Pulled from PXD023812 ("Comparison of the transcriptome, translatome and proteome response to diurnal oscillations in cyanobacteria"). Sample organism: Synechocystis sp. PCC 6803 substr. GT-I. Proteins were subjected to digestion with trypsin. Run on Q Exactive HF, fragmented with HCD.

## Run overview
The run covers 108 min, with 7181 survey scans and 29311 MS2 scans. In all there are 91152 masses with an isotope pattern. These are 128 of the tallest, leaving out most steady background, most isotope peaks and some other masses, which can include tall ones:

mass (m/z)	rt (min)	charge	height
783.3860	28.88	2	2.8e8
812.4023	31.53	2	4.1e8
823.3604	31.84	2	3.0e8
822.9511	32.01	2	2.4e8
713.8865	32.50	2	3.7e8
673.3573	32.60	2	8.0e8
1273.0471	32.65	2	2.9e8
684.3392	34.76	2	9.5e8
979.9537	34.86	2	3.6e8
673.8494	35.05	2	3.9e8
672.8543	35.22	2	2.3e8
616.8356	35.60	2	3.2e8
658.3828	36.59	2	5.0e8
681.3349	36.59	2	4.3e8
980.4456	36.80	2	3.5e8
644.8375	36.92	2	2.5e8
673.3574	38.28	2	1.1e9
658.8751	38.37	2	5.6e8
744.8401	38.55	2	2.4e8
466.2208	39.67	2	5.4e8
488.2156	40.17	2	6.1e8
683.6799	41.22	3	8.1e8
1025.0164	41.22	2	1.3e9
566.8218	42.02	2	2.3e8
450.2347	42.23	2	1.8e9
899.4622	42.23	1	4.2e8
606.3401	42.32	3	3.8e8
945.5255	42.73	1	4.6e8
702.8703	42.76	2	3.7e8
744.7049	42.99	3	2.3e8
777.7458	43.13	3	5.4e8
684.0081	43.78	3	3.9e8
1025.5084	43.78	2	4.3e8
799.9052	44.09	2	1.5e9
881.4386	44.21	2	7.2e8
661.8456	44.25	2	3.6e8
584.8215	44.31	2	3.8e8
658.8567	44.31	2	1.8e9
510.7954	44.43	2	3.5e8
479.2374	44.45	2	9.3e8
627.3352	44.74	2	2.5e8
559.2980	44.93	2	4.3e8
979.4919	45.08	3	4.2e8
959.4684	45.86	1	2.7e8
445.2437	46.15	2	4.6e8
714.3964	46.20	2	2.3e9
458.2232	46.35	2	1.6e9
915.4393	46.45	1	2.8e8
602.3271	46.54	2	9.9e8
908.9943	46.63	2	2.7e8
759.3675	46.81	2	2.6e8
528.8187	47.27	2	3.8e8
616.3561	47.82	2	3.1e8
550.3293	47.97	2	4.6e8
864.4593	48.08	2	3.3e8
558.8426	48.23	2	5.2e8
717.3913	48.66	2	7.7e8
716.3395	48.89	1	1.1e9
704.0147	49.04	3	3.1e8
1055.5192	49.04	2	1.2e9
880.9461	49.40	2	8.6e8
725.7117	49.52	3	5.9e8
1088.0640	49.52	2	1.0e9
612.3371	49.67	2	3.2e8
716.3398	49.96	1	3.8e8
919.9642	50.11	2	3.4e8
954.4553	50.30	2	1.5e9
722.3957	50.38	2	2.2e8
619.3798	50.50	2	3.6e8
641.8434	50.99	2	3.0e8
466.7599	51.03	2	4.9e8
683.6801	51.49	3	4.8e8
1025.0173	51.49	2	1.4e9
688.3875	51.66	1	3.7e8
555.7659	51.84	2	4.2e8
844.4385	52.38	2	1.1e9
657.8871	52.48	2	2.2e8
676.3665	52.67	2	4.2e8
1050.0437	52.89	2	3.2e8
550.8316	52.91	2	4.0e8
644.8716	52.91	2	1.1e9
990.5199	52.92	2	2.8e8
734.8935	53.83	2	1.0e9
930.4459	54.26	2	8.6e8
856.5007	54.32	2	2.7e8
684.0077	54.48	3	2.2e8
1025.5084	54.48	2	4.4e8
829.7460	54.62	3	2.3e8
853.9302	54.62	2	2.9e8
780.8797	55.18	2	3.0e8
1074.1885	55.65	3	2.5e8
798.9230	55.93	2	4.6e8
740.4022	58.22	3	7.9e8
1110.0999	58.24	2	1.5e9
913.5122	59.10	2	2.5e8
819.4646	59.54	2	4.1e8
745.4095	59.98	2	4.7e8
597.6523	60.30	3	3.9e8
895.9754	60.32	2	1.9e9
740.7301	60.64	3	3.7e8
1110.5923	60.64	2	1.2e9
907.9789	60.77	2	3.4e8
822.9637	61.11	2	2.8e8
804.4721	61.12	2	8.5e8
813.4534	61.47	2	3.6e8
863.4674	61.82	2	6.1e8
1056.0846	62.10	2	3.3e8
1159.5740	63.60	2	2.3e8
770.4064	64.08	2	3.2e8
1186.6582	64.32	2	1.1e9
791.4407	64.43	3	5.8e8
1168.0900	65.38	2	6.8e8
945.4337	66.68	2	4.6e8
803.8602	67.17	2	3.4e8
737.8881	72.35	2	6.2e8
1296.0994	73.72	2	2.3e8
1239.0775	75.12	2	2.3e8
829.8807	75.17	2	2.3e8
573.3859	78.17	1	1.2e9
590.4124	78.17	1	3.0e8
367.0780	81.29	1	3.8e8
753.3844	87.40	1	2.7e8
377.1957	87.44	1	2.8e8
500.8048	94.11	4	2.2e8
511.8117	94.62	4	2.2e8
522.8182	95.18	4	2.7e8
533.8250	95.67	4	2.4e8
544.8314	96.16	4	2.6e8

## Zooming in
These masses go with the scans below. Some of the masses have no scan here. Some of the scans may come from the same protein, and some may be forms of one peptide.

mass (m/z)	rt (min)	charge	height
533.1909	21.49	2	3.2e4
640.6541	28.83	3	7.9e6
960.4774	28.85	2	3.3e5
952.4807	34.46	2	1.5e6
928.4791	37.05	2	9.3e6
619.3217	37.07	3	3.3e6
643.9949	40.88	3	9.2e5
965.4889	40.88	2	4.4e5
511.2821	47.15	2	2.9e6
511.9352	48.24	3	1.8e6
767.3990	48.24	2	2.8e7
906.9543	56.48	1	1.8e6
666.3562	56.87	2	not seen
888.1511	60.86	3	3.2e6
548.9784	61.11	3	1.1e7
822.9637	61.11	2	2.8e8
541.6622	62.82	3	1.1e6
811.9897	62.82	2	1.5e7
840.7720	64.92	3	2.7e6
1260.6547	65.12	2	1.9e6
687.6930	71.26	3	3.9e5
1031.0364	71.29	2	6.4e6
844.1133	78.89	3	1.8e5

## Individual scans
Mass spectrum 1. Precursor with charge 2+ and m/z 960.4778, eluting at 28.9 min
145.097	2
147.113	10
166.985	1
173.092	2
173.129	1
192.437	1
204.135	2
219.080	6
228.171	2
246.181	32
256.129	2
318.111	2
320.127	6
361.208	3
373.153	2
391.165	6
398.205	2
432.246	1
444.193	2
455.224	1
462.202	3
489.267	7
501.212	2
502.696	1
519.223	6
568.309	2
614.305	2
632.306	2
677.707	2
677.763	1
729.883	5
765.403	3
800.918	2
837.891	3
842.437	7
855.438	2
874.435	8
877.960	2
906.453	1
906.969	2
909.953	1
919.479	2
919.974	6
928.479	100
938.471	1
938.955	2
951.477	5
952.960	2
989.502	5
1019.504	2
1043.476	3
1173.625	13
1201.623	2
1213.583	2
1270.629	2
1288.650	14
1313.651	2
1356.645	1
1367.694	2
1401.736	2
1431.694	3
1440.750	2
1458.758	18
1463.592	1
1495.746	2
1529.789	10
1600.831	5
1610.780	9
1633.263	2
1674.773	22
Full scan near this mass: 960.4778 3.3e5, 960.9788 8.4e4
Interpreted peaks: 145.097 (a2), 147.113 (y1), 173.092 (b2), 219.080 (int AM(+15.99)), 228.171 (y2-H2O), 246.181 (y2), 256.129 (b3-CH4SO), 320.127 (b3), 361.208 (y3), 373.153 (b4-H2O), 391.165 (b4), 398.205 (b5-CH4SO), 432.246 (y4), 444.193 (b5-H2O), 455.224 (b6-CH4SO), 462.202 (b5), 489.267 (y5), 501.212 (b6-H2O), 519.223 (b6), 568.309 (b7-CH4SO), 632.306 (b7), 729.883 (y14²⁺), 765.403 (y15²⁺), 800.918 (y16²⁺), 837.891 (b17²⁺), 842.437 (y17-CH4SO²⁺), 874.435 (y17²⁺), 877.960 (y18-CH4SO²⁺), 909.953 (y18²⁺), 928.479 (precursor-CH4SO²⁺), 951.477 (precursor-H2O²⁺), 989.502 (y9), 1173.625 (y11), 1270.629 (y12-H2O), 1288.650 (y12), 1367.694 (b14-CH4SO), 1401.736 (y13), 1431.694 (b14), 1440.750 (y14-H2O), 1458.758 (y14), 1495.746 (b16-CH4SO), 1529.789 (y15), 1600.831 (y16), 1610.780 (b17-CH4SO), 1674.773 (b17)
Best candidate: TAM(+15.99)AAGIDAINRTEGADVK, 99%

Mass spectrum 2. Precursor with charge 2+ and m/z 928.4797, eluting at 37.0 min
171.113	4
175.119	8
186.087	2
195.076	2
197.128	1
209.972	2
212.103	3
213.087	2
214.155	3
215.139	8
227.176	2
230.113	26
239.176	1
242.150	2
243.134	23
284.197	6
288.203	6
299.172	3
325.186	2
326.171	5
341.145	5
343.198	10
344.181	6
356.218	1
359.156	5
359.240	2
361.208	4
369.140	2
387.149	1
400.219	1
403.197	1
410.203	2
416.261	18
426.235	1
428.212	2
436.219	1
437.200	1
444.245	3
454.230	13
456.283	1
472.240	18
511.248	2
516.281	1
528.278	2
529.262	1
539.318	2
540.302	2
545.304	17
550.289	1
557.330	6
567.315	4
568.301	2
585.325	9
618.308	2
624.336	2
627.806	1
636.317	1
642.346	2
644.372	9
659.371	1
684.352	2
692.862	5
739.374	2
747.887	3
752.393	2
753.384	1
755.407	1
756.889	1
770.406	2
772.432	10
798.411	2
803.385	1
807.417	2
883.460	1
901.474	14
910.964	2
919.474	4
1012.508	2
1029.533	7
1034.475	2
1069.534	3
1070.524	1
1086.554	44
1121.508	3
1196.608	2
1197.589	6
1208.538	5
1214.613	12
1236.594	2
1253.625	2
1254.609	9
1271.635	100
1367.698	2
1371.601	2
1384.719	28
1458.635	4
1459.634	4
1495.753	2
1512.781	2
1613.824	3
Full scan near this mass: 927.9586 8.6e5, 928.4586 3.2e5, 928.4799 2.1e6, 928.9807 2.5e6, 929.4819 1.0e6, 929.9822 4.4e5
Interpreted peaks: 175.119 (y1), 186.087 (int GQ), 212.103 (int TQ-H2O), 214.155 (int QI-CO), 215.139 (a2), 230.113 (int TQ), 242.150 (int QI), 243.134 (b2), 288.203 (y2), 299.172 (int QIG), 325.186 (int TQI-H2O), 326.171 (b3-H2O), 341.145 (int ETQ-H2O), 343.198 (int TQI), 344.181 (b3), 359.156 (int ETQ), 359.240 (y3), 400.219 (int TQIG), 416.261 (y4), 444.245 (a4), 454.230 (b4-H2O), 472.240 (b4), 528.278 (y5-NH3), 545.304 (y5), 557.330 (a5), 567.315 (b5-H2O), 568.301 (b5-NH3), 585.325 (b5), 624.336 (b6-H2O), 627.806 (y12-NH3²⁺), 636.317 (y12²⁺), 642.346 (b6), 644.372 (y6), 684.352 (y13-NH3²⁺), 692.862 (y13²⁺), 747.887 (y14-H2O²⁺), 752.393 (b7-H2O), 753.384 (b7-NH3), 755.407 (y7-NH3), 756.889 (y14²⁺), 770.406 (b7), 772.432 (y7), 798.411 (y15-H2O²⁺), 807.417 (y15²⁺), 883.460 (y8-H2O), 901.474 (y8), 919.474 (precursor-H2O²⁺), 1012.508 (y9-NH3), 1029.533 (y9), 1069.534 (y10-NH3), 1086.554 (y10), 1196.608 (y11-H2O), 1197.589 (y11-NH3), 1214.613 (y11), 1253.625 (y12-H2O), 1254.609 (y12-NH3), 1271.635 (y12), 1367.698 (y13-NH3), 1384.719 (y13), 1495.753 (y14-NH3), 1512.781 (y14), 1613.824 (y15)
Best candidate: LETQIGQGQEQVEGALR, 99%
Likely interfering peptide: VALLSYSSGSSGQGADVEK (2+, m/z 927.96): 171.113 (b2), 284.197 (b3), 618.308 (y6), 803.385 (y8), 1034.475 (y11), 1121.508 (y12), 1208.538 (y13), 1371.601 (y14), 1458.635 (y15)

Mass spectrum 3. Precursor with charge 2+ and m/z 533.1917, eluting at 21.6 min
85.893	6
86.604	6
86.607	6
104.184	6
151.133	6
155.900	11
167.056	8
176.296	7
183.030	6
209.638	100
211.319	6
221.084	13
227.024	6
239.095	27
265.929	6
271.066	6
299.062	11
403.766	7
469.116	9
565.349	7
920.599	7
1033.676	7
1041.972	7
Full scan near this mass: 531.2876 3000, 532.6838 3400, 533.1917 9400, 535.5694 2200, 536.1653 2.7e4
Interpreted peaks: none
Best candidate: none found

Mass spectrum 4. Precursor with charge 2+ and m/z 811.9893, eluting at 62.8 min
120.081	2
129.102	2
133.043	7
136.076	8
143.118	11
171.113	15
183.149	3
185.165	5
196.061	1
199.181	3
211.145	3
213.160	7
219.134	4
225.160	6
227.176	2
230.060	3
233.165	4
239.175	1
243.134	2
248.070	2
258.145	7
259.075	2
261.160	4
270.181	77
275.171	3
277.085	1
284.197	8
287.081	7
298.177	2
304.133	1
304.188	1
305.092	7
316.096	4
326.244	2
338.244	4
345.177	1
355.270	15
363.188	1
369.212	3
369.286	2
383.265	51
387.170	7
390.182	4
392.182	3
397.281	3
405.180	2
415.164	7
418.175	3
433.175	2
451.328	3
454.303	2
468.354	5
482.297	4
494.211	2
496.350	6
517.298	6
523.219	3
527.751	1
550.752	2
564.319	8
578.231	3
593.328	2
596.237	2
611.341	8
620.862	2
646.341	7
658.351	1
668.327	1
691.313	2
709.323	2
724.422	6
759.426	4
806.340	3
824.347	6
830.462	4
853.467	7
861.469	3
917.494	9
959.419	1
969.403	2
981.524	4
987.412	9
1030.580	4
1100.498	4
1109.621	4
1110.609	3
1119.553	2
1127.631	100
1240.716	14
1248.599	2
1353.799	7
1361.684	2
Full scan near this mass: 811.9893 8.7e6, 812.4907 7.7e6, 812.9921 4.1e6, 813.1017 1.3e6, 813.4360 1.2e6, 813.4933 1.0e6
Interpreted peaks: 129.102 (y1-H2O), 143.118 (a2), 171.113 (b2), 183.149 (int IP-CO), 185.165 (int IV-CO), 199.181 (int II-CO), 211.145 (int IP), 213.160 (int IV), 227.176 (int II), 243.134 (int IE), 258.145 (y2-NH3), 270.181 (b3), 275.171 (y2), 298.177 (int PLS), 326.244 (int IVI), 355.270 (a4), 369.212 (int PLSA), 383.265 (b4), 468.354 (a5), 482.297 (int PLSAI), 496.350 (b5), 517.298 (y4), 564.319 (y10²⁺), 611.341 (int PLSAIE), 620.862 (y11²⁺), 646.341 (y5), 759.426 (y6), 830.462 (y7), 917.494 (y8), 1030.580 (y9), 1109.621 (y10-H2O), 1110.609 (y10-NH3), 1127.631 (y10), 1240.716 (y11), 1353.799 (y12)
Best candidate: GIVIIPLSAIELEQK, 99%
Likely interfering peptide: EM(+15.99)GVYLDYIC(+57.02)SGLS (2+, m/z 811.86): 219.134 (y2), 277.085 (b2), 363.188 (y4), 433.175 (b4), 523.219 (y5), 596.237 (b5), 709.323 (b6), 824.347 (b7), 987.412 (b8), 1100.498 (b9)

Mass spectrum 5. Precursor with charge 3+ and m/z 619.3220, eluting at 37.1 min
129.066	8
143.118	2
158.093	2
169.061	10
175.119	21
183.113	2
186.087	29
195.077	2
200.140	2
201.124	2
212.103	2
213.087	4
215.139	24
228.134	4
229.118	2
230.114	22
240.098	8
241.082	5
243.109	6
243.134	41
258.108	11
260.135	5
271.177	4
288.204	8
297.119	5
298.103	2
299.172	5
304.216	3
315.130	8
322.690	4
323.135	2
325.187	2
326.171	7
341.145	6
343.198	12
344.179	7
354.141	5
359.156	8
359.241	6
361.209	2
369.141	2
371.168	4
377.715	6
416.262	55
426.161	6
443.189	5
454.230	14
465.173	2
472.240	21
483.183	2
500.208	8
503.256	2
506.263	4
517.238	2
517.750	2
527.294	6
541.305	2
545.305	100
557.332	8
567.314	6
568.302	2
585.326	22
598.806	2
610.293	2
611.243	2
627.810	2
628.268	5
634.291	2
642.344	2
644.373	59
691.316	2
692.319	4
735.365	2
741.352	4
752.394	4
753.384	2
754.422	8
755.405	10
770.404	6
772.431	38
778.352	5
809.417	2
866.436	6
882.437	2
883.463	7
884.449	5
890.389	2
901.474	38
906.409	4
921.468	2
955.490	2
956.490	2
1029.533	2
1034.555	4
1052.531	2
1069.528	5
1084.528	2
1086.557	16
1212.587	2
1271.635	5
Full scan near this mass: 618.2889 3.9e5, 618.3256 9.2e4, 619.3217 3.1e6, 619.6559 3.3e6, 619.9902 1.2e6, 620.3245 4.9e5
The same neutral mass as scan 2, in a different charge state and at about the same time. Recurring here: that scan's y4, y5, y6, y7, y8, y9, y10 and y12.
Interpreted peaks: 129.066 (int GA), 158.093 (y1-NH3), 175.119 (y1), 186.087 (int GQ), 200.140 (int QV-CO), 201.124 (int VE-CO), 212.103 (int TQ-H2O), 215.139 (a2), 228.134 (int QV), 229.118 (int VE), 230.114 (int TQ), 240.098 (int QE-H2O), 243.109 (int GQG), 243.134 (b2), 258.108 (int QE), 271.177 (y2-NH3), 288.204 (y2), 297.119 (int GQE-H2O), 299.172 (int QIG), 315.130 (int GQE), 322.690 (y6²⁺), 325.187 (int TQI-H2O), 326.171 (b3-H2O), 341.145 (int ETQ-H2O), 343.198 (int TQI), 344.179 (b3), 359.156 (int ETQ), 359.241 (y3), 371.168 (int GQGQ), 377.715 (y7-H2O²⁺), 416.262 (y4), 443.189 (int QGQE), 454.230 (b4-H2O), 472.240 (b4), 506.263 (y9-H2O²⁺), 527.294 (y5-H2O), 545.305 (y5), 557.332 (a5), 567.314 (b5-H2O), 568.302 (b5-NH3), 585.326 (b5), 598.806 (y11-H2O²⁺), 627.810 (y12-NH3²⁺), 642.344 (b6), 644.373 (y6), 752.394 (b7-H2O), 753.384 (b7-NH3), 754.422 (y7-H2O), 755.405 (y7-NH3), 770.404 (b7), 772.431 (y7), 809.417 (b8-H2O), 883.463 (y8-H2O), 884.449 (y8-NH3), 901.474 (y8), 955.490 (b9), 956.490 (b9 13C), 1029.533 (y9), 1069.528 (y10-NH3), 1084.528 (b10), 1086.557 (y10), 1212.587 (b11), 1271.635 (y12)
Best candidate: LETQIGQGQEQVEGALR, 99%
Likely interfering peptide: LESC(+57.02)GLTSVQSGMDNVR (3+, m/z 618.29): 503.256 (y4), 691.316 (y6), 778.352 (y7), 906.409 (y8)

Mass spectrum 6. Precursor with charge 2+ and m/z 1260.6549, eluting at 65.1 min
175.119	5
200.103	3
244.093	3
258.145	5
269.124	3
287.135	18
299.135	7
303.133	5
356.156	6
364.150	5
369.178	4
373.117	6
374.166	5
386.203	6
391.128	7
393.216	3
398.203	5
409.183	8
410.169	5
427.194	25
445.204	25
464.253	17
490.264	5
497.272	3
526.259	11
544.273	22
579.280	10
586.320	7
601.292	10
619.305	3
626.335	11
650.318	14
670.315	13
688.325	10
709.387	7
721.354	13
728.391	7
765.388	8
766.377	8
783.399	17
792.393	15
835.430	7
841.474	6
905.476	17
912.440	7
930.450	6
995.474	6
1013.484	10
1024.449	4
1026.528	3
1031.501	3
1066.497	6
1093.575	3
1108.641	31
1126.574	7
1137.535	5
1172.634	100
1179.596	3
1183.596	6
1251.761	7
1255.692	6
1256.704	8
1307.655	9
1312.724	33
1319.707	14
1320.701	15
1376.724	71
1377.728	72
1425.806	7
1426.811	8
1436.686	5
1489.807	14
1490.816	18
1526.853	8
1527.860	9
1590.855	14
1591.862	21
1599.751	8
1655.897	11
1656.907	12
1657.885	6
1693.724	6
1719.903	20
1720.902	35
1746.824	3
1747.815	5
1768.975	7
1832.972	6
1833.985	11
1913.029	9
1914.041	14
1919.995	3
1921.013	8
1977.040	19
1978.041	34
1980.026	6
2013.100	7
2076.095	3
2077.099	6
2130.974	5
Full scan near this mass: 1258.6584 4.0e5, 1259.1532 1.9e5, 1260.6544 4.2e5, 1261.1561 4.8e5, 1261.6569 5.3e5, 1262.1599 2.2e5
Interpreted peaks: 200.103 (int AQ), 258.145 (int SAV), 269.124 (b3-H2O), 287.135 (b3), 356.156 (b4-H2O), 374.166 (b4), 386.203 (int QSAV), 393.216 (y3), 427.194 (b5-H2O), 445.204 (b5), 464.253 (y4), 526.259 (b6-H2O), 544.273 (b6), 579.280 (y5), 586.320 (y6-CH4SO), 601.292 (b7), 650.318 (y6), 670.315 (b8-H2O), 688.325 (b8), 721.354 (y7), 728.391 (y8-CH4SO), 783.399 (b9-H2O), 792.393 (y8), 841.474 (y9-CH4SO), 905.476 (y9), 912.440 (b10-H2O), 930.450 (b10), 1013.484 (b11-H2O), 1031.501 (b11), 1108.641 (y12-CH4SO), 1126.574 (b12-H2O), 1172.634 (y12), 1183.596 (b13-H2O), 1312.724 (y14-CH4SO), 1319.707 (y13), 1320.701 (y13 13C), 1376.724 (y14), 1377.728 (y14 13C), 1425.806 (y15-CH4SO), 1426.811 (y15-CH4SO 13C), 1489.807 (y15), 1490.816 (y15 13C), 1526.853 (y16-CH4SO), 1527.860 (y16-CH4SO 13C), 1590.855 (y16), 1591.862 (y16 13C), 1655.897 (y17-CH4SO), 1656.907 (y17-CH4SO 13C), 1719.903 (y17), 1720.902 (y17 13C), 1768.975 (y18-CH4SO), 1832.972 (y18), 1833.985 (y18 13C), 1913.029 (y20-CH4SO), 1914.041 (y20-CH4SO 13C), 1977.040 (y20), 1978.041 (y20 13C), 2076.095 (y21), 2077.099 (y21 13C)
Best candidate: SAQSAVGSIETIGFPGILAAADAM(+15.99)VK, 99%

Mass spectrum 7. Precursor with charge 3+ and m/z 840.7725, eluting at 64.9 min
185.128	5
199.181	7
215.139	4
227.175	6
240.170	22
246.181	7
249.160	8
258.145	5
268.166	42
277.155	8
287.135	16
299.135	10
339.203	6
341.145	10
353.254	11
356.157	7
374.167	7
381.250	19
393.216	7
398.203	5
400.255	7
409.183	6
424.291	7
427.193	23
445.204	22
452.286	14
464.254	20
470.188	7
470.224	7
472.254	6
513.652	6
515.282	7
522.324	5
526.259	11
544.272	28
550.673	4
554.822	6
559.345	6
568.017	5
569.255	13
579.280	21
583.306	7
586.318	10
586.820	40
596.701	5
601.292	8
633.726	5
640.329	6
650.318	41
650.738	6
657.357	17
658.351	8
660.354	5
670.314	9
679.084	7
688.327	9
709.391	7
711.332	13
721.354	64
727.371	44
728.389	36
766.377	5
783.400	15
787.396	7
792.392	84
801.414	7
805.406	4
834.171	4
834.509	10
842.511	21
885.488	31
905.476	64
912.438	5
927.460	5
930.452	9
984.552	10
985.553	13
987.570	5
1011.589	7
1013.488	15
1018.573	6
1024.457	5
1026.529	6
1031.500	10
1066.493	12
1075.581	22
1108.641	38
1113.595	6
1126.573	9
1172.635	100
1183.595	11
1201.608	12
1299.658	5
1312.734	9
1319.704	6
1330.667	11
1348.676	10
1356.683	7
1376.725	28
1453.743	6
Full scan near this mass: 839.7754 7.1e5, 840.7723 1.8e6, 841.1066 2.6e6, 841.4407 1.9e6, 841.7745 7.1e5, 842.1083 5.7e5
The same neutral mass as scan 6, in a different charge state and at about the same time. Shared peaks include that scan's y5, y6, y7, y8, y9, y12, y13 and y14.
Interpreted peaks: 185.128 (int LA), 199.181 (int IL-CO), 215.139 (int TI), 227.175 (int IL), 246.181 (y2), 258.145 (int SAV), 268.166 (int PGI), 287.135 (b3), 356.157 (b4-H2O), 374.167 (b4), 381.250 (int PGIL), 393.216 (y3), 400.255 (y4-CH4SO), 427.193 (b5-H2O), 445.204 (b5), 452.286 (int PGILA), 464.254 (y4), 515.282 (y5-CH4SO), 526.259 (b6-H2O), 544.272 (b6), 554.822 (y12-CH4SO²⁺), 579.280 (y5), 586.318 (y6-CH4SO), 586.820 (y12²⁺), 601.292 (b7), 650.318 (y6), 657.357 (y7-CH4SO), 660.354 (y13²⁺), 670.314 (b8-H2O), 688.327 (b8), 721.354 (y7), 728.389 (y8-CH4SO), 783.400 (b9-H2O), 792.392 (y8), 801.414 (b9), 905.476 (y9), 912.438 (b10-H2O), 930.452 (b10), 1011.589 (y11-CH4SO), 1013.488 (b11-H2O), 1031.500 (b11), 1075.581 (y11), 1108.641 (y12-CH4SO), 1126.573 (b12-H2O), 1172.635 (y12), 1183.595 (b13-H2O), 1201.608 (b13), 1312.734 (y14-CH4SO), 1319.704 (y13), 1330.667 (b14-H2O), 1348.676 (b14), 1376.725 (y14)
Best candidate: SAQSAVGSIETIGFPGILAAADAM(+15.99)VK, 99%

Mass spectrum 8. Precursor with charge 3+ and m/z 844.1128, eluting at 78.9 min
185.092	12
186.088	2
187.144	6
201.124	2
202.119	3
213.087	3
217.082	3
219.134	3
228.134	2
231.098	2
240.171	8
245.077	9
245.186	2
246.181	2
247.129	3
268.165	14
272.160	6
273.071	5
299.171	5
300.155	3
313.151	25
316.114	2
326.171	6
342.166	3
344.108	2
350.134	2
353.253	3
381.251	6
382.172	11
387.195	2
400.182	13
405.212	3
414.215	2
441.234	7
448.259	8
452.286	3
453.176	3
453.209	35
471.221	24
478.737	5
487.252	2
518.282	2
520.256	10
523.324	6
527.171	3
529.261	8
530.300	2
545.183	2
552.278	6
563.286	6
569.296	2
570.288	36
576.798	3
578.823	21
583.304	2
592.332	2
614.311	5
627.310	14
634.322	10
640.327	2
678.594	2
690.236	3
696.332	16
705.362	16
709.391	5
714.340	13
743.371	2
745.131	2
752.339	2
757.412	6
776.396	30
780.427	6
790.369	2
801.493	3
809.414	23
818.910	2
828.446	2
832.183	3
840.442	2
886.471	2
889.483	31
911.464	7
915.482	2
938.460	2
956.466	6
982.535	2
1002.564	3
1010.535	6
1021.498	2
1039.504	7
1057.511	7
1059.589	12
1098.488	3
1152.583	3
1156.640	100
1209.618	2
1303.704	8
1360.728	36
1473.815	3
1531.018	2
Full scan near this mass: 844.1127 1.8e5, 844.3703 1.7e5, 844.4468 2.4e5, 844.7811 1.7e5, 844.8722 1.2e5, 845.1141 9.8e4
Interpreted peaks: 185.092 (b2), 201.124 (int SI), 213.087 (int ET-H2O), 228.134 (int AVG), 231.098 (int ET), 246.181 (y2), 268.165 (int PGI), 272.160 (int TIG), 313.151 (b3), 381.251 (int PGIL), 382.172 (b4-H2O), 400.182 (b4), 448.259 (y4), 452.286 (int PGILA), 453.209 (b5-H2O), 471.221 (b5), 523.324 (int PGILAA), 530.300 (y11²⁺), 552.278 (b6-H2O), 563.286 (y5), 570.288 (b6), 578.823 (y12²⁺), 627.310 (b7), 634.322 (y6), 696.332 (b8-H2O), 705.362 (y7), 714.340 (b8), 776.396 (y8), 809.414 (b9-H2O), 889.483 (y9), 938.460 (b10-H2O), 956.466 (b10), 1002.564 (y10), 1039.504 (b11-H2O), 1057.511 (b11), 1059.589 (y11), 1152.583 (b12-H2O), 1156.640 (y12), 1209.618 (b13-H2O), 1303.704 (y13), 1360.728 (y14), 1473.815 (y15)
Best candidate: (+26.02)-SAQSAVGSIETIGFPGILAAADAMVK, 90%

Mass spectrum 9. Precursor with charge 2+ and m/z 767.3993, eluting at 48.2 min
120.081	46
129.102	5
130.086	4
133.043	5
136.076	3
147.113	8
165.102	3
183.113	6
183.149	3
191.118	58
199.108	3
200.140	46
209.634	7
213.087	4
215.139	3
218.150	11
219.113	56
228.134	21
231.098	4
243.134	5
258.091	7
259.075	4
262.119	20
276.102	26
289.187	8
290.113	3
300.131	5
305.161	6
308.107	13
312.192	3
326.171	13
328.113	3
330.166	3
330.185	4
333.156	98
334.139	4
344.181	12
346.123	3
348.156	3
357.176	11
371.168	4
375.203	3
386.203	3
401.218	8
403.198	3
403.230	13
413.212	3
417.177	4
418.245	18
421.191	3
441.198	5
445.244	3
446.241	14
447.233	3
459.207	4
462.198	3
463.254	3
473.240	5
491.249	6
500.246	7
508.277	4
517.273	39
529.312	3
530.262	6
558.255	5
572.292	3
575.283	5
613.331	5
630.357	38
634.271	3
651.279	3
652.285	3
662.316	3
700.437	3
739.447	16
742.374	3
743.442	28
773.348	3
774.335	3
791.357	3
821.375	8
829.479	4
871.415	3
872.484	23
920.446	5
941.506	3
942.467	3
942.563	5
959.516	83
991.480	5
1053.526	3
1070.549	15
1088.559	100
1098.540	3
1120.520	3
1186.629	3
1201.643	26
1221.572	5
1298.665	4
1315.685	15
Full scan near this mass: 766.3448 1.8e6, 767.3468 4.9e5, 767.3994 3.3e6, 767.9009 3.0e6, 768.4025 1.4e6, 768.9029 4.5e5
Interpreted peaks: 120.081 (immonium F), 129.102 (y1-H2O), 130.086 (y1-NH3), 147.113 (y1), 191.118 (a2), 200.140 (y2-H2O), 215.139 (int IE-CO), 218.150 (y2), 219.113 (b2), 228.134 (int NI), 243.134 (int IE), 262.119 (int FN), 289.187 (y3), 300.131 (int NNA), 305.161 (a3), 328.113 (int ESE-H2O), 330.166 (int IES), 333.156 (b3), 346.123 (int ESE), 357.176 (int NIE), 371.168 (int NNAA), 375.203 (int FNI), 386.203 (y4-NH3), 403.230 (y4), 413.212 (int INNA), 418.245 (a4), 446.241 (b4), 459.207 (int IESE), 500.246 (y5-NH3), 517.273 (y5), 558.255 (b5-NH3), 575.283 (b5), 613.331 (y6-NH3), 630.357 (y6), 662.316 (b6), 743.442 (y7), 773.348 (b7-H2O), 774.335 (b7-NH3), 791.357 (b7), 872.484 (y8), 941.506 (y9-H2O), 959.516 (y9), 1070.549 (y10-H2O), 1088.559 (y10), 1201.643 (y11), 1298.665 (y12-NH3), 1315.685 (y12)
Best candidate: AFNIESEIINNAAK, 99%

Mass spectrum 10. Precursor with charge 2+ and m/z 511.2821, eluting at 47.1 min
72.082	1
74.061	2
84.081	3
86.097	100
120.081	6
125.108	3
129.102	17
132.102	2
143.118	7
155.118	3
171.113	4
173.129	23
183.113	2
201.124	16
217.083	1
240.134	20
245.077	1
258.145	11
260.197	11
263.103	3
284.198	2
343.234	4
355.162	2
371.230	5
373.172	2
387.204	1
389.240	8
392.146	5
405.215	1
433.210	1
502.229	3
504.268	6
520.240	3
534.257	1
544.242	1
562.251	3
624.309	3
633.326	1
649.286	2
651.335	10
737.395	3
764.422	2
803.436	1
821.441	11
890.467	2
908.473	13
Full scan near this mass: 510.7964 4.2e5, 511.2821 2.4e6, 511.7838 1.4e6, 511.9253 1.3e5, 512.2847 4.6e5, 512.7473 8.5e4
Interpreted peaks: 84.081 (immonium K-NH3), 86.097 (immonium L/I), 120.081 (immonium F), 132.102 (y1), 143.118 (int GL-CO), 171.113 (int GL), 173.129 (a2), 183.113 (b2-H2O), 201.124 (b2), 217.083 (int DE-CO), 240.134 (b3-H2O), 245.077 (int DE), 258.145 (b3), 260.197 (y2), 263.103 (int FD), 343.234 (a4), 355.162 (int DEK-H2O), 371.230 (b4), 373.172 (int DEK), 389.240 (y3), 392.146 (int FDE), 405.215 (int SGLF), 433.210 (int GLFD), 504.268 (y4), 520.240 (int FDEK), 633.326 (b6), 651.335 (y5), 764.422 (y6), 803.436 (y7-H2O), 821.441 (y7), 890.467 (b8), 908.473 (y8)
Best candidate: LSGLFDEKI, 99%

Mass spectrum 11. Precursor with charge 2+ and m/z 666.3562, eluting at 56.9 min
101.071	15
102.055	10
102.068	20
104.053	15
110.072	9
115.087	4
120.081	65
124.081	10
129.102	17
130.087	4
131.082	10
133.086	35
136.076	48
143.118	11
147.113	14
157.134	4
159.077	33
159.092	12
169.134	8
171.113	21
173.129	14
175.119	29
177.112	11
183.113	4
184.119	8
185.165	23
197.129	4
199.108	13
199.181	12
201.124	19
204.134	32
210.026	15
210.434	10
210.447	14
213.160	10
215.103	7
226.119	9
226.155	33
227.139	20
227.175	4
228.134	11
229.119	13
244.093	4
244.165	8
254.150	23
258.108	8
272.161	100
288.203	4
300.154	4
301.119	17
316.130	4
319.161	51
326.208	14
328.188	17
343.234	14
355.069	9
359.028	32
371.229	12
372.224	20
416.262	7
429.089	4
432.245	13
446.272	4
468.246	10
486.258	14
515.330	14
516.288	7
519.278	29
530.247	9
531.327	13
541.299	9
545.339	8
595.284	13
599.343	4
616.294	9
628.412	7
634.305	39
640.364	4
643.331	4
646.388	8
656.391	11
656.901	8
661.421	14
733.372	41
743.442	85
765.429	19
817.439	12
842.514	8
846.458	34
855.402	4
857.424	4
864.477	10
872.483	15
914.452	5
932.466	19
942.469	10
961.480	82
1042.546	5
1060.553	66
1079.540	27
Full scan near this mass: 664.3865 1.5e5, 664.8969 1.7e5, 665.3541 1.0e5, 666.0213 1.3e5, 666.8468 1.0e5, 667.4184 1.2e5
Interpreted peaks: 129.102 (y1-H2O), 130.087 (y1-NH3), 131.082 (a2), 147.113 (y1), 159.077 (b2), 204.134 (y2), 244.165 (a3), 254.150 (b3-H2O), 272.161 (b3), 319.161 (y3), 328.188 (int IVD), 343.234 (a4), 371.229 (b4), 432.245 (y4), 468.246 (b5-H2O), 486.258 (b5), 519.278 (y5), 599.343 (b6), 616.294 (y6-H2O), 634.305 (y6), 733.372 (y7), 846.458 (y8), 961.480 (y9), 1042.546 (y10-H2O), 1060.553 (y10)
Best candidate: TGIVDLVDSLN(+0.98)GK, 99%

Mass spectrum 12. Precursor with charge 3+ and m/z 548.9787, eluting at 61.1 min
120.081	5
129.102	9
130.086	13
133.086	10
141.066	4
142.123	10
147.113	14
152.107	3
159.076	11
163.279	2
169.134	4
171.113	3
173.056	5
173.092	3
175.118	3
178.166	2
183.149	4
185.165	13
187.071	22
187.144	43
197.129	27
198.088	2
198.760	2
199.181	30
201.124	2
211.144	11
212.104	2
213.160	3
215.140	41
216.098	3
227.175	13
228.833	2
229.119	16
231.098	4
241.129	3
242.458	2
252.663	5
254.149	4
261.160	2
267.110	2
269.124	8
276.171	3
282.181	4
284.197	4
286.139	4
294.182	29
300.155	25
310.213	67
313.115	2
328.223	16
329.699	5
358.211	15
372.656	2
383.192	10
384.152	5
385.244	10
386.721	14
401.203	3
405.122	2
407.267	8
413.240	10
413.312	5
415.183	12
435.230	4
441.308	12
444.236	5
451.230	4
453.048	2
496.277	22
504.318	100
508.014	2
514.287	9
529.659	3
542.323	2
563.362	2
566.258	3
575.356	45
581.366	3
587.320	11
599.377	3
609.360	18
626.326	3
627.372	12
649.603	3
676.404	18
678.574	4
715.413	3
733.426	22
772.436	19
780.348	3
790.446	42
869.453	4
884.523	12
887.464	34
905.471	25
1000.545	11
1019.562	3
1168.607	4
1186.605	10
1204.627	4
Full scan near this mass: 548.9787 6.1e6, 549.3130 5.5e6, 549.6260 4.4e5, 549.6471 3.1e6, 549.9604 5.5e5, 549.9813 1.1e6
Interpreted peaks: 120.081 (immonium F), 129.102 (y1-H2O), 130.086 (y1-NH3), 141.066 (int GT-H2O), 147.113 (y1), 159.076 (int GT), 171.113 (int IG), 173.056 (int DG), 173.092 (int TA), 183.149 (int PL-CO), 187.071 (int GE), 187.144 (a2), 197.129 (b2-H2O), 198.088 (int GGT-H2O), 199.181 (int LI-CO), 201.124 (int LD-CO), 211.144 (int PL), 215.140 (b2), 216.098 (int GGT), 227.175 (int LI), 229.119 (int LD), 252.663 (y4²⁺), 261.160 (int LF), 276.171 (y2-H2O), 282.181 (int APL), 284.197 (int LIG), 286.139 (int LDG), 294.182 (y2), 300.155 (int IGE), 310.213 (b3-H2O), 328.223 (b3), 329.699 (y6-H2O²⁺), 358.211 (y7-H2O²⁺), 385.244 (int TLIG), 386.721 (y8-H2O²⁺), 407.267 (y3), 413.240 (int LIGE), 413.312 (a4), 415.183 (int GELD), 441.308 (b4), 444.236 (y9-H2O²⁺), 504.318 (y4), 575.356 (y5), 599.377 (a6), 609.360 (b6-H2O), 627.372 (b6), 676.404 (y6), 715.413 (y7-H2O), 733.426 (y7), 772.436 (y8-H2O), 790.446 (y8), 887.464 (y9-H2O), 905.471 (y9), 1000.545 (y10-H2O), 1186.605 (y12-H2O), 1204.627 (y12)
Best candidate: LTLIGELDGGTAPLFK, 99%

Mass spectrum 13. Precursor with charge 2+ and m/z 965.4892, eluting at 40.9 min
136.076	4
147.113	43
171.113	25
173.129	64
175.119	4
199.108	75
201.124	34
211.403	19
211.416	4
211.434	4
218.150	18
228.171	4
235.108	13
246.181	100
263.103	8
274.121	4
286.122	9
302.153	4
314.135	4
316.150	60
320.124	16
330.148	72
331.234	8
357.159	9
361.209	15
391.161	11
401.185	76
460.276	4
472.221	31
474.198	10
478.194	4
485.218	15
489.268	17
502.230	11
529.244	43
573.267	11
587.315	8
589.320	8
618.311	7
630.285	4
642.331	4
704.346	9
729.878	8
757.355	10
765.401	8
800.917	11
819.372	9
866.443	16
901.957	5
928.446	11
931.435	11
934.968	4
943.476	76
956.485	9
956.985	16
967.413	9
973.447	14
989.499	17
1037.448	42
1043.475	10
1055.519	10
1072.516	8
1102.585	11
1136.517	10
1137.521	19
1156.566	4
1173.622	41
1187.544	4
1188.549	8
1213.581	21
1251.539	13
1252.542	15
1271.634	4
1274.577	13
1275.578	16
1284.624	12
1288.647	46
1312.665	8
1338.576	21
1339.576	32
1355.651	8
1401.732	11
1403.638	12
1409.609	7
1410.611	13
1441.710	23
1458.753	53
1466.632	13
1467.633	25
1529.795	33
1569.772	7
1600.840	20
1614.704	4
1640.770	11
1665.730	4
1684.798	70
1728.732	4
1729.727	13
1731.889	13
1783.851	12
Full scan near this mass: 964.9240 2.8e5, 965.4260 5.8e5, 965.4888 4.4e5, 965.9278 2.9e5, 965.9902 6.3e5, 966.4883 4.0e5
Against scan 1, the neutral mass is about 10.02 Da heavier. The peaks in common include scan 1's y12, y13, y14, y14²⁺, y15, y15²⁺, y16 and y16²⁺. Shifted by that mass: scan 1's b3 to 330.148, b4 to 401.185, b5 to 472.221, b6 to 529.244, b7 to 642.331.
Interpreted peaks: 147.113 (y1), 171.113 (a2), 199.108 (b2), 228.171 (y2-H2O), 246.181 (y2), 274.121 (int AMA), 302.153 (a3), 330.148 (b3), 361.209 (y3), 401.185 (b4), 472.221 (b5), 489.268 (y5), 529.244 (b6), 587.315 (y11²⁺), 618.311 (y6), 642.331 (b7), 729.878 (y14²⁺), 757.355 (b8), 765.401 (y15²⁺), 800.917 (y16²⁺), 866.443 (y17²⁺), 901.957 (y18²⁺), 956.485 (precursor-H2O²⁺), 956.985 (precursor-H2O²⁺ 13C), 989.499 (y9), 1055.519 (b11), 1102.585 (y10), 1173.622 (y11), 1271.634 (y12-NH3), 1288.647 (y12), 1312.665 (b13), 1401.732 (y13), 1441.710 (b14), 1458.753 (y14), 1529.795 (y15), 1569.772 (b16), 1600.840 (y16), 1684.798 (b17), 1783.851 (b18)
Best candidate: (+26.02)-TAMAAGIDAINRTEGADVK, 90%

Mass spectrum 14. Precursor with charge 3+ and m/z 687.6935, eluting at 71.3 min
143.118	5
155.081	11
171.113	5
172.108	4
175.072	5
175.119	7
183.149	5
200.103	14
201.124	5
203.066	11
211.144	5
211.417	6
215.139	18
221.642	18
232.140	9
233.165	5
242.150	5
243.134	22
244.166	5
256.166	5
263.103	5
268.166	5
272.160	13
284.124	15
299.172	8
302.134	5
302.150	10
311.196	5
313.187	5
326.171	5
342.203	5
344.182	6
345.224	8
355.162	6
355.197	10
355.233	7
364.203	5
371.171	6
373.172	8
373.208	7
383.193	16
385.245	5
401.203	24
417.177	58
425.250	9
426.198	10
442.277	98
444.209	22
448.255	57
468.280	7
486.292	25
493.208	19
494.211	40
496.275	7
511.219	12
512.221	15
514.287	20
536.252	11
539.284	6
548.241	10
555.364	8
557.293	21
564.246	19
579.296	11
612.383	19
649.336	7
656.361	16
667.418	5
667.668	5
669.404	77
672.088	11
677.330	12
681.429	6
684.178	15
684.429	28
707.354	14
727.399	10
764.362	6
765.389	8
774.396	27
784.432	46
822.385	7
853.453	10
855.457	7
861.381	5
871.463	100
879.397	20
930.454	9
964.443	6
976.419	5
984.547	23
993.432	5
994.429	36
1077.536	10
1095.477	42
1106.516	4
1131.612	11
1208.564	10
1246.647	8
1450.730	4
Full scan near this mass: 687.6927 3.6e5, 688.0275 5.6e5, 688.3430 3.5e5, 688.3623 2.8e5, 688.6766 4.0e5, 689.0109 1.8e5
Interpreted peaks: 143.118 (int GI-CO), 155.081 (int PG), 171.113 (int GI), 175.072 (int SD-CO), 175.119 (y1), 183.149 (int IP-CO), 201.124 (int LS), 203.066 (int SD), 211.144 (int IP), 215.139 (a2), 221.642 (y4²⁺), 232.140 (y2), 243.134 (b2), 263.103 (int FD), 268.166 (int GIP), 272.160 (int TGI), 302.150 (int PGF), 326.171 (b3-H2O), 344.182 (b3), 345.224 (y3), 373.172 (int LSDG), 373.208 (a4), 383.193 (b4-H2O), 401.203 (b4), 417.177 (int PGFD), 425.250 (y4-NH3), 442.277 (y4), 486.292 (a5), 496.275 (b5-H2O), 514.287 (b5), 555.364 (y5), 564.246 (int PGFDF), 612.383 (y6), 669.404 (y7), 677.330 (int PGFDFL), 765.389 (y15-H2O²⁺), 774.396 (y15²⁺), 784.432 (y8), 853.453 (y9-H2O), 871.463 (y9), 930.454 (b9), 984.547 (y10), 1131.612 (y11), 1246.647 (y12), 1450.730 (y14)
Best candidate: LETGIPGFDFLSDGGLPLGR, 99%

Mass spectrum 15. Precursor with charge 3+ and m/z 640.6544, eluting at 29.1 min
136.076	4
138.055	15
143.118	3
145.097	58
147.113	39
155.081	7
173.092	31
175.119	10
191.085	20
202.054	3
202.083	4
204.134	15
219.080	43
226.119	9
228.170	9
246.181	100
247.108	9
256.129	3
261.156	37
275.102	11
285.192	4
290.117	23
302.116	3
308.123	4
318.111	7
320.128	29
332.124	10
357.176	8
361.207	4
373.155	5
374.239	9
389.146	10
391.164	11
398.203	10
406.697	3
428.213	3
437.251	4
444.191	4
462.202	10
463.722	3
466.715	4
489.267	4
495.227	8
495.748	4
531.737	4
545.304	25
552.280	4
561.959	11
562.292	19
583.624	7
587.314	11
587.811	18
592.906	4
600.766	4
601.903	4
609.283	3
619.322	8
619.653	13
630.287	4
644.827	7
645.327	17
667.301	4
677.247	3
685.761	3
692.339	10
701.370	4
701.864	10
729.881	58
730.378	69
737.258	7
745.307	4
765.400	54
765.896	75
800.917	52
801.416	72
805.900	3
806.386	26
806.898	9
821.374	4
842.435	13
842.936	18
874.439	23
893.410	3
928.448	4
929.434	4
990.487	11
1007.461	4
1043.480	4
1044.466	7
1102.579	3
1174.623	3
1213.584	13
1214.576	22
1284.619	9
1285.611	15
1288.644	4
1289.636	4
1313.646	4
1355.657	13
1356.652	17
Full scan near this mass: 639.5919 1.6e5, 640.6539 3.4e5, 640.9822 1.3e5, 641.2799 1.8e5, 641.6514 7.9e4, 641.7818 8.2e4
The same neutral mass as scan 1, in a different charge state and at about the same time. Recurring here: that scan's y2, y3, y5, y12, y14²⁺, y15²⁺, y16²⁺ and y17²⁺.
Interpreted peaks: 145.097 (a2), 147.113 (y1), 155.081 (b2-H2O), 173.092 (b2), 228.170 (y2-H2O), 246.181 (y2), 256.129 (b3-CH4SO), 290.117 (int AM(+15.99)A), 302.116 (b3-H2O), 320.128 (b3), 357.176 (int AGID), 361.207 (y3), 373.155 (b4-H2O), 391.164 (b4), 398.203 (b5-CH4SO), 444.191 (b5-H2O), 462.202 (b5), 489.267 (y5), 587.314 (y11²⁺), 619.322 (precursor-CH4SO³⁺), 619.653 (precursor-CH4SO³⁺ 13C), 644.827 (y12²⁺), 701.370 (y13²⁺), 729.881 (y14²⁺), 730.378 (y14²⁺ 13C), 765.400 (y15²⁺), 765.896 (y15²⁺ 13C), 800.917 (y16²⁺), 801.416 (y16²⁺ 13C), 842.435 (y17-CH4SO²⁺), 842.936 (y17-CH4SO²⁺ 13C), 874.439 (y17²⁺), 1102.579 (y10), 1285.611 (b13-NH3), 1288.644 (y12), 1289.636 (y12 13C)
Best candidate: TAM(+15.99)AAGIDAINRTEGADVK, 99%

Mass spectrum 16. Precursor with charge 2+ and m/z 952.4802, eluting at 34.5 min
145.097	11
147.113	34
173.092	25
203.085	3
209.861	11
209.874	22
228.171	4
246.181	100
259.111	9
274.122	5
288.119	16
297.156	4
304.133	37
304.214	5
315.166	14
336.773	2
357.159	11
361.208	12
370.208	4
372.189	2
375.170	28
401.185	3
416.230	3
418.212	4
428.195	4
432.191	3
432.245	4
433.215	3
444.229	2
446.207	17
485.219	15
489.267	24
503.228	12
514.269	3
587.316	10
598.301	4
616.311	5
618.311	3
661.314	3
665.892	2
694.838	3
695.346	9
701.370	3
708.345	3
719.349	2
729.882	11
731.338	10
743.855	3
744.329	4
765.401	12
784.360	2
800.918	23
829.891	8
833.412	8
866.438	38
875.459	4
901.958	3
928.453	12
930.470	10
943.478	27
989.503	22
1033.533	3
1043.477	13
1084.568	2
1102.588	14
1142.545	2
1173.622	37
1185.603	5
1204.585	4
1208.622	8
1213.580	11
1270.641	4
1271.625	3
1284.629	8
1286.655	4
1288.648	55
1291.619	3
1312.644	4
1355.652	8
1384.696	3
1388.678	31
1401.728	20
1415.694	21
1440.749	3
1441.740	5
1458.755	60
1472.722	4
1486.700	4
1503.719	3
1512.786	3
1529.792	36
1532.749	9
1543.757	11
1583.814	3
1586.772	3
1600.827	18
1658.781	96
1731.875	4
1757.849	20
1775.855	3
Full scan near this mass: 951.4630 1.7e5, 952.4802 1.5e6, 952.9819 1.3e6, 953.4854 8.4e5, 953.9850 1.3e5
Against scan 1, this peptide measures about 16.00 Da lighter. Recurring here: scan 1's y12, y13, y14, y14²⁺, y15, y15²⁺, y16 and y16²⁺. Moved by the same mass: that scan's b3 to 304.133, b4 to 375.170, b5 to 446.207, b6 to 503.228, b7 to 616.311.
Interpreted peaks: 145.097 (a2), 147.113 (y1), 173.092 (b2), 203.085 (int AM), 228.171 (y2-H2O), 246.181 (y2), 274.122 (int AMA), 288.119 (int TEG), 304.133 (b3), 357.159 (b4-H2O), 361.208 (y3), 375.170 (b4), 418.212 (a5), 428.195 (b5-H2O), 432.245 (y4), 446.207 (b5), 485.219 (b6-H2O), 489.267 (y5), 503.228 (b6), 587.316 (y11²⁺), 598.301 (b7-H2O), 616.311 (b7), 618.311 (y6), 701.370 (y13²⁺), 708.345 (b14²⁺), 729.882 (y14²⁺), 731.338 (b8), 765.401 (y15²⁺), 784.360 (b9-H2O), 800.918 (y16²⁺), 829.891 (b17²⁺), 866.438 (y17²⁺), 875.459 (y8), 901.958 (y18²⁺), 943.478 (precursor-H2O²⁺), 989.503 (y9), 1084.568 (y10-H2O), 1102.588 (y10), 1173.622 (y11), 1185.603 (b12), 1270.641 (y12-H2O), 1271.625 (y12-NH3), 1286.655 (b13), 1288.648 (y12), 1384.696 (y13-NH3), 1401.728 (y13), 1415.694 (b14), 1440.749 (y14-H2O), 1441.740 (y14-NH3), 1458.755 (y14), 1472.722 (b15), 1529.792 (y15), 1543.757 (b16), 1583.814 (y16-NH3), 1600.827 (y16), 1658.781 (b17), 1731.875 (y17), 1757.849 (b18)
Best candidate: TAMAAGIDAINRTEGADVK, 99%

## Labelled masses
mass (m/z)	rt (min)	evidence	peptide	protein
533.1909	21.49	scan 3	unlabelled	-
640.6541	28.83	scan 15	TAM(+15.99)AAGIDAINRTEGADVK	ccmK4
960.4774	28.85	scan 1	TAM(+15.99)AAGIDAINRTEGADVK	ccmK4
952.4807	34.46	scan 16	TAMAAGIDAINRTEGADVK	ccmK4
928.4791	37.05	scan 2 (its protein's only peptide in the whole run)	LETQIGQGQEQVEGALR	Sll1757 protein (P73652) (rests on one peptide)
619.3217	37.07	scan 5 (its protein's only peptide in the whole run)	LETQIGQGQEQVEGALR	Sll1757 protein (P73652) (rests on one peptide)
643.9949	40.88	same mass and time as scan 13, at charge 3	(+26.02)-TAMAAGIDAINRTEGADVK	ccmK4
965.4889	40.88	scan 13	(+26.02)-TAMAAGIDAINRTEGADVK	ccmK4
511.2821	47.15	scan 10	LSGLFDEKI	kaiC3
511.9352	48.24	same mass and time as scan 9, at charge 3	AFNIESEIINNAAK	Anti-sigma factor antagonist (P73609)
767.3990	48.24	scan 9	AFNIESEIINNAAK	Anti-sigma factor antagonist (P73609)
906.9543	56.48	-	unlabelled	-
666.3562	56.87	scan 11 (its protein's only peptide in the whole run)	TGIVDLVDSLN(+0.98)GK	Slr1614 protein (P72892) (rests on one peptide)
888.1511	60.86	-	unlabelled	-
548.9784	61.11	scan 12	LTLIGELDGGTAPLFK	Anti-sigma factor antagonist (P73609)
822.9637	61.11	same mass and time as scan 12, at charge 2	LTLIGELDGGTAPLFK	Anti-sigma factor antagonist (P73609)
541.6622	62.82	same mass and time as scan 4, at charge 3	GIVIIPLSAIELEQK	kaiC3
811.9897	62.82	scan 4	GIVIIPLSAIELEQK	kaiC3
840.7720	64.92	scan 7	SAQSAVGSIETIGFPGILAAADAM(+15.99)VK	ccmK4
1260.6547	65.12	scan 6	SAQSAVGSIETIGFPGILAAADAM(+15.99)VK	ccmK4
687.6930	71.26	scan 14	LETGIPGFDFLSDGGLPLGR	kaiC3
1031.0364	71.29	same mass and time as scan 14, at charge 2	LETGIPGFDFLSDGGLPLGR	kaiC3
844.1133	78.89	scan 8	(+26.02)-SAQSAVGSIETIGFPGILAAADAMVK	ccmK4

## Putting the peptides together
- Scans 1, 6, 7, 8, 13, 15 and 16: 2 peptides of Carboxysome shell protein CcmK4 (ccmK4, P73407). These scans cover residues 2-27 and 57-75 of its 112 residues.
- Scans 4, 10 and 14: 3 peptides of Circadian clock protein KaiC3 (kaiC3, P74503). These scans cover residues 12-31, 235-249 and 497-505 of its 505 residues.
- Scans 9 and 12: 2 peptides of Anti-sigma factor antagonist (slr1859, P73609). These scans cover residues 2-31 of its 108 residues.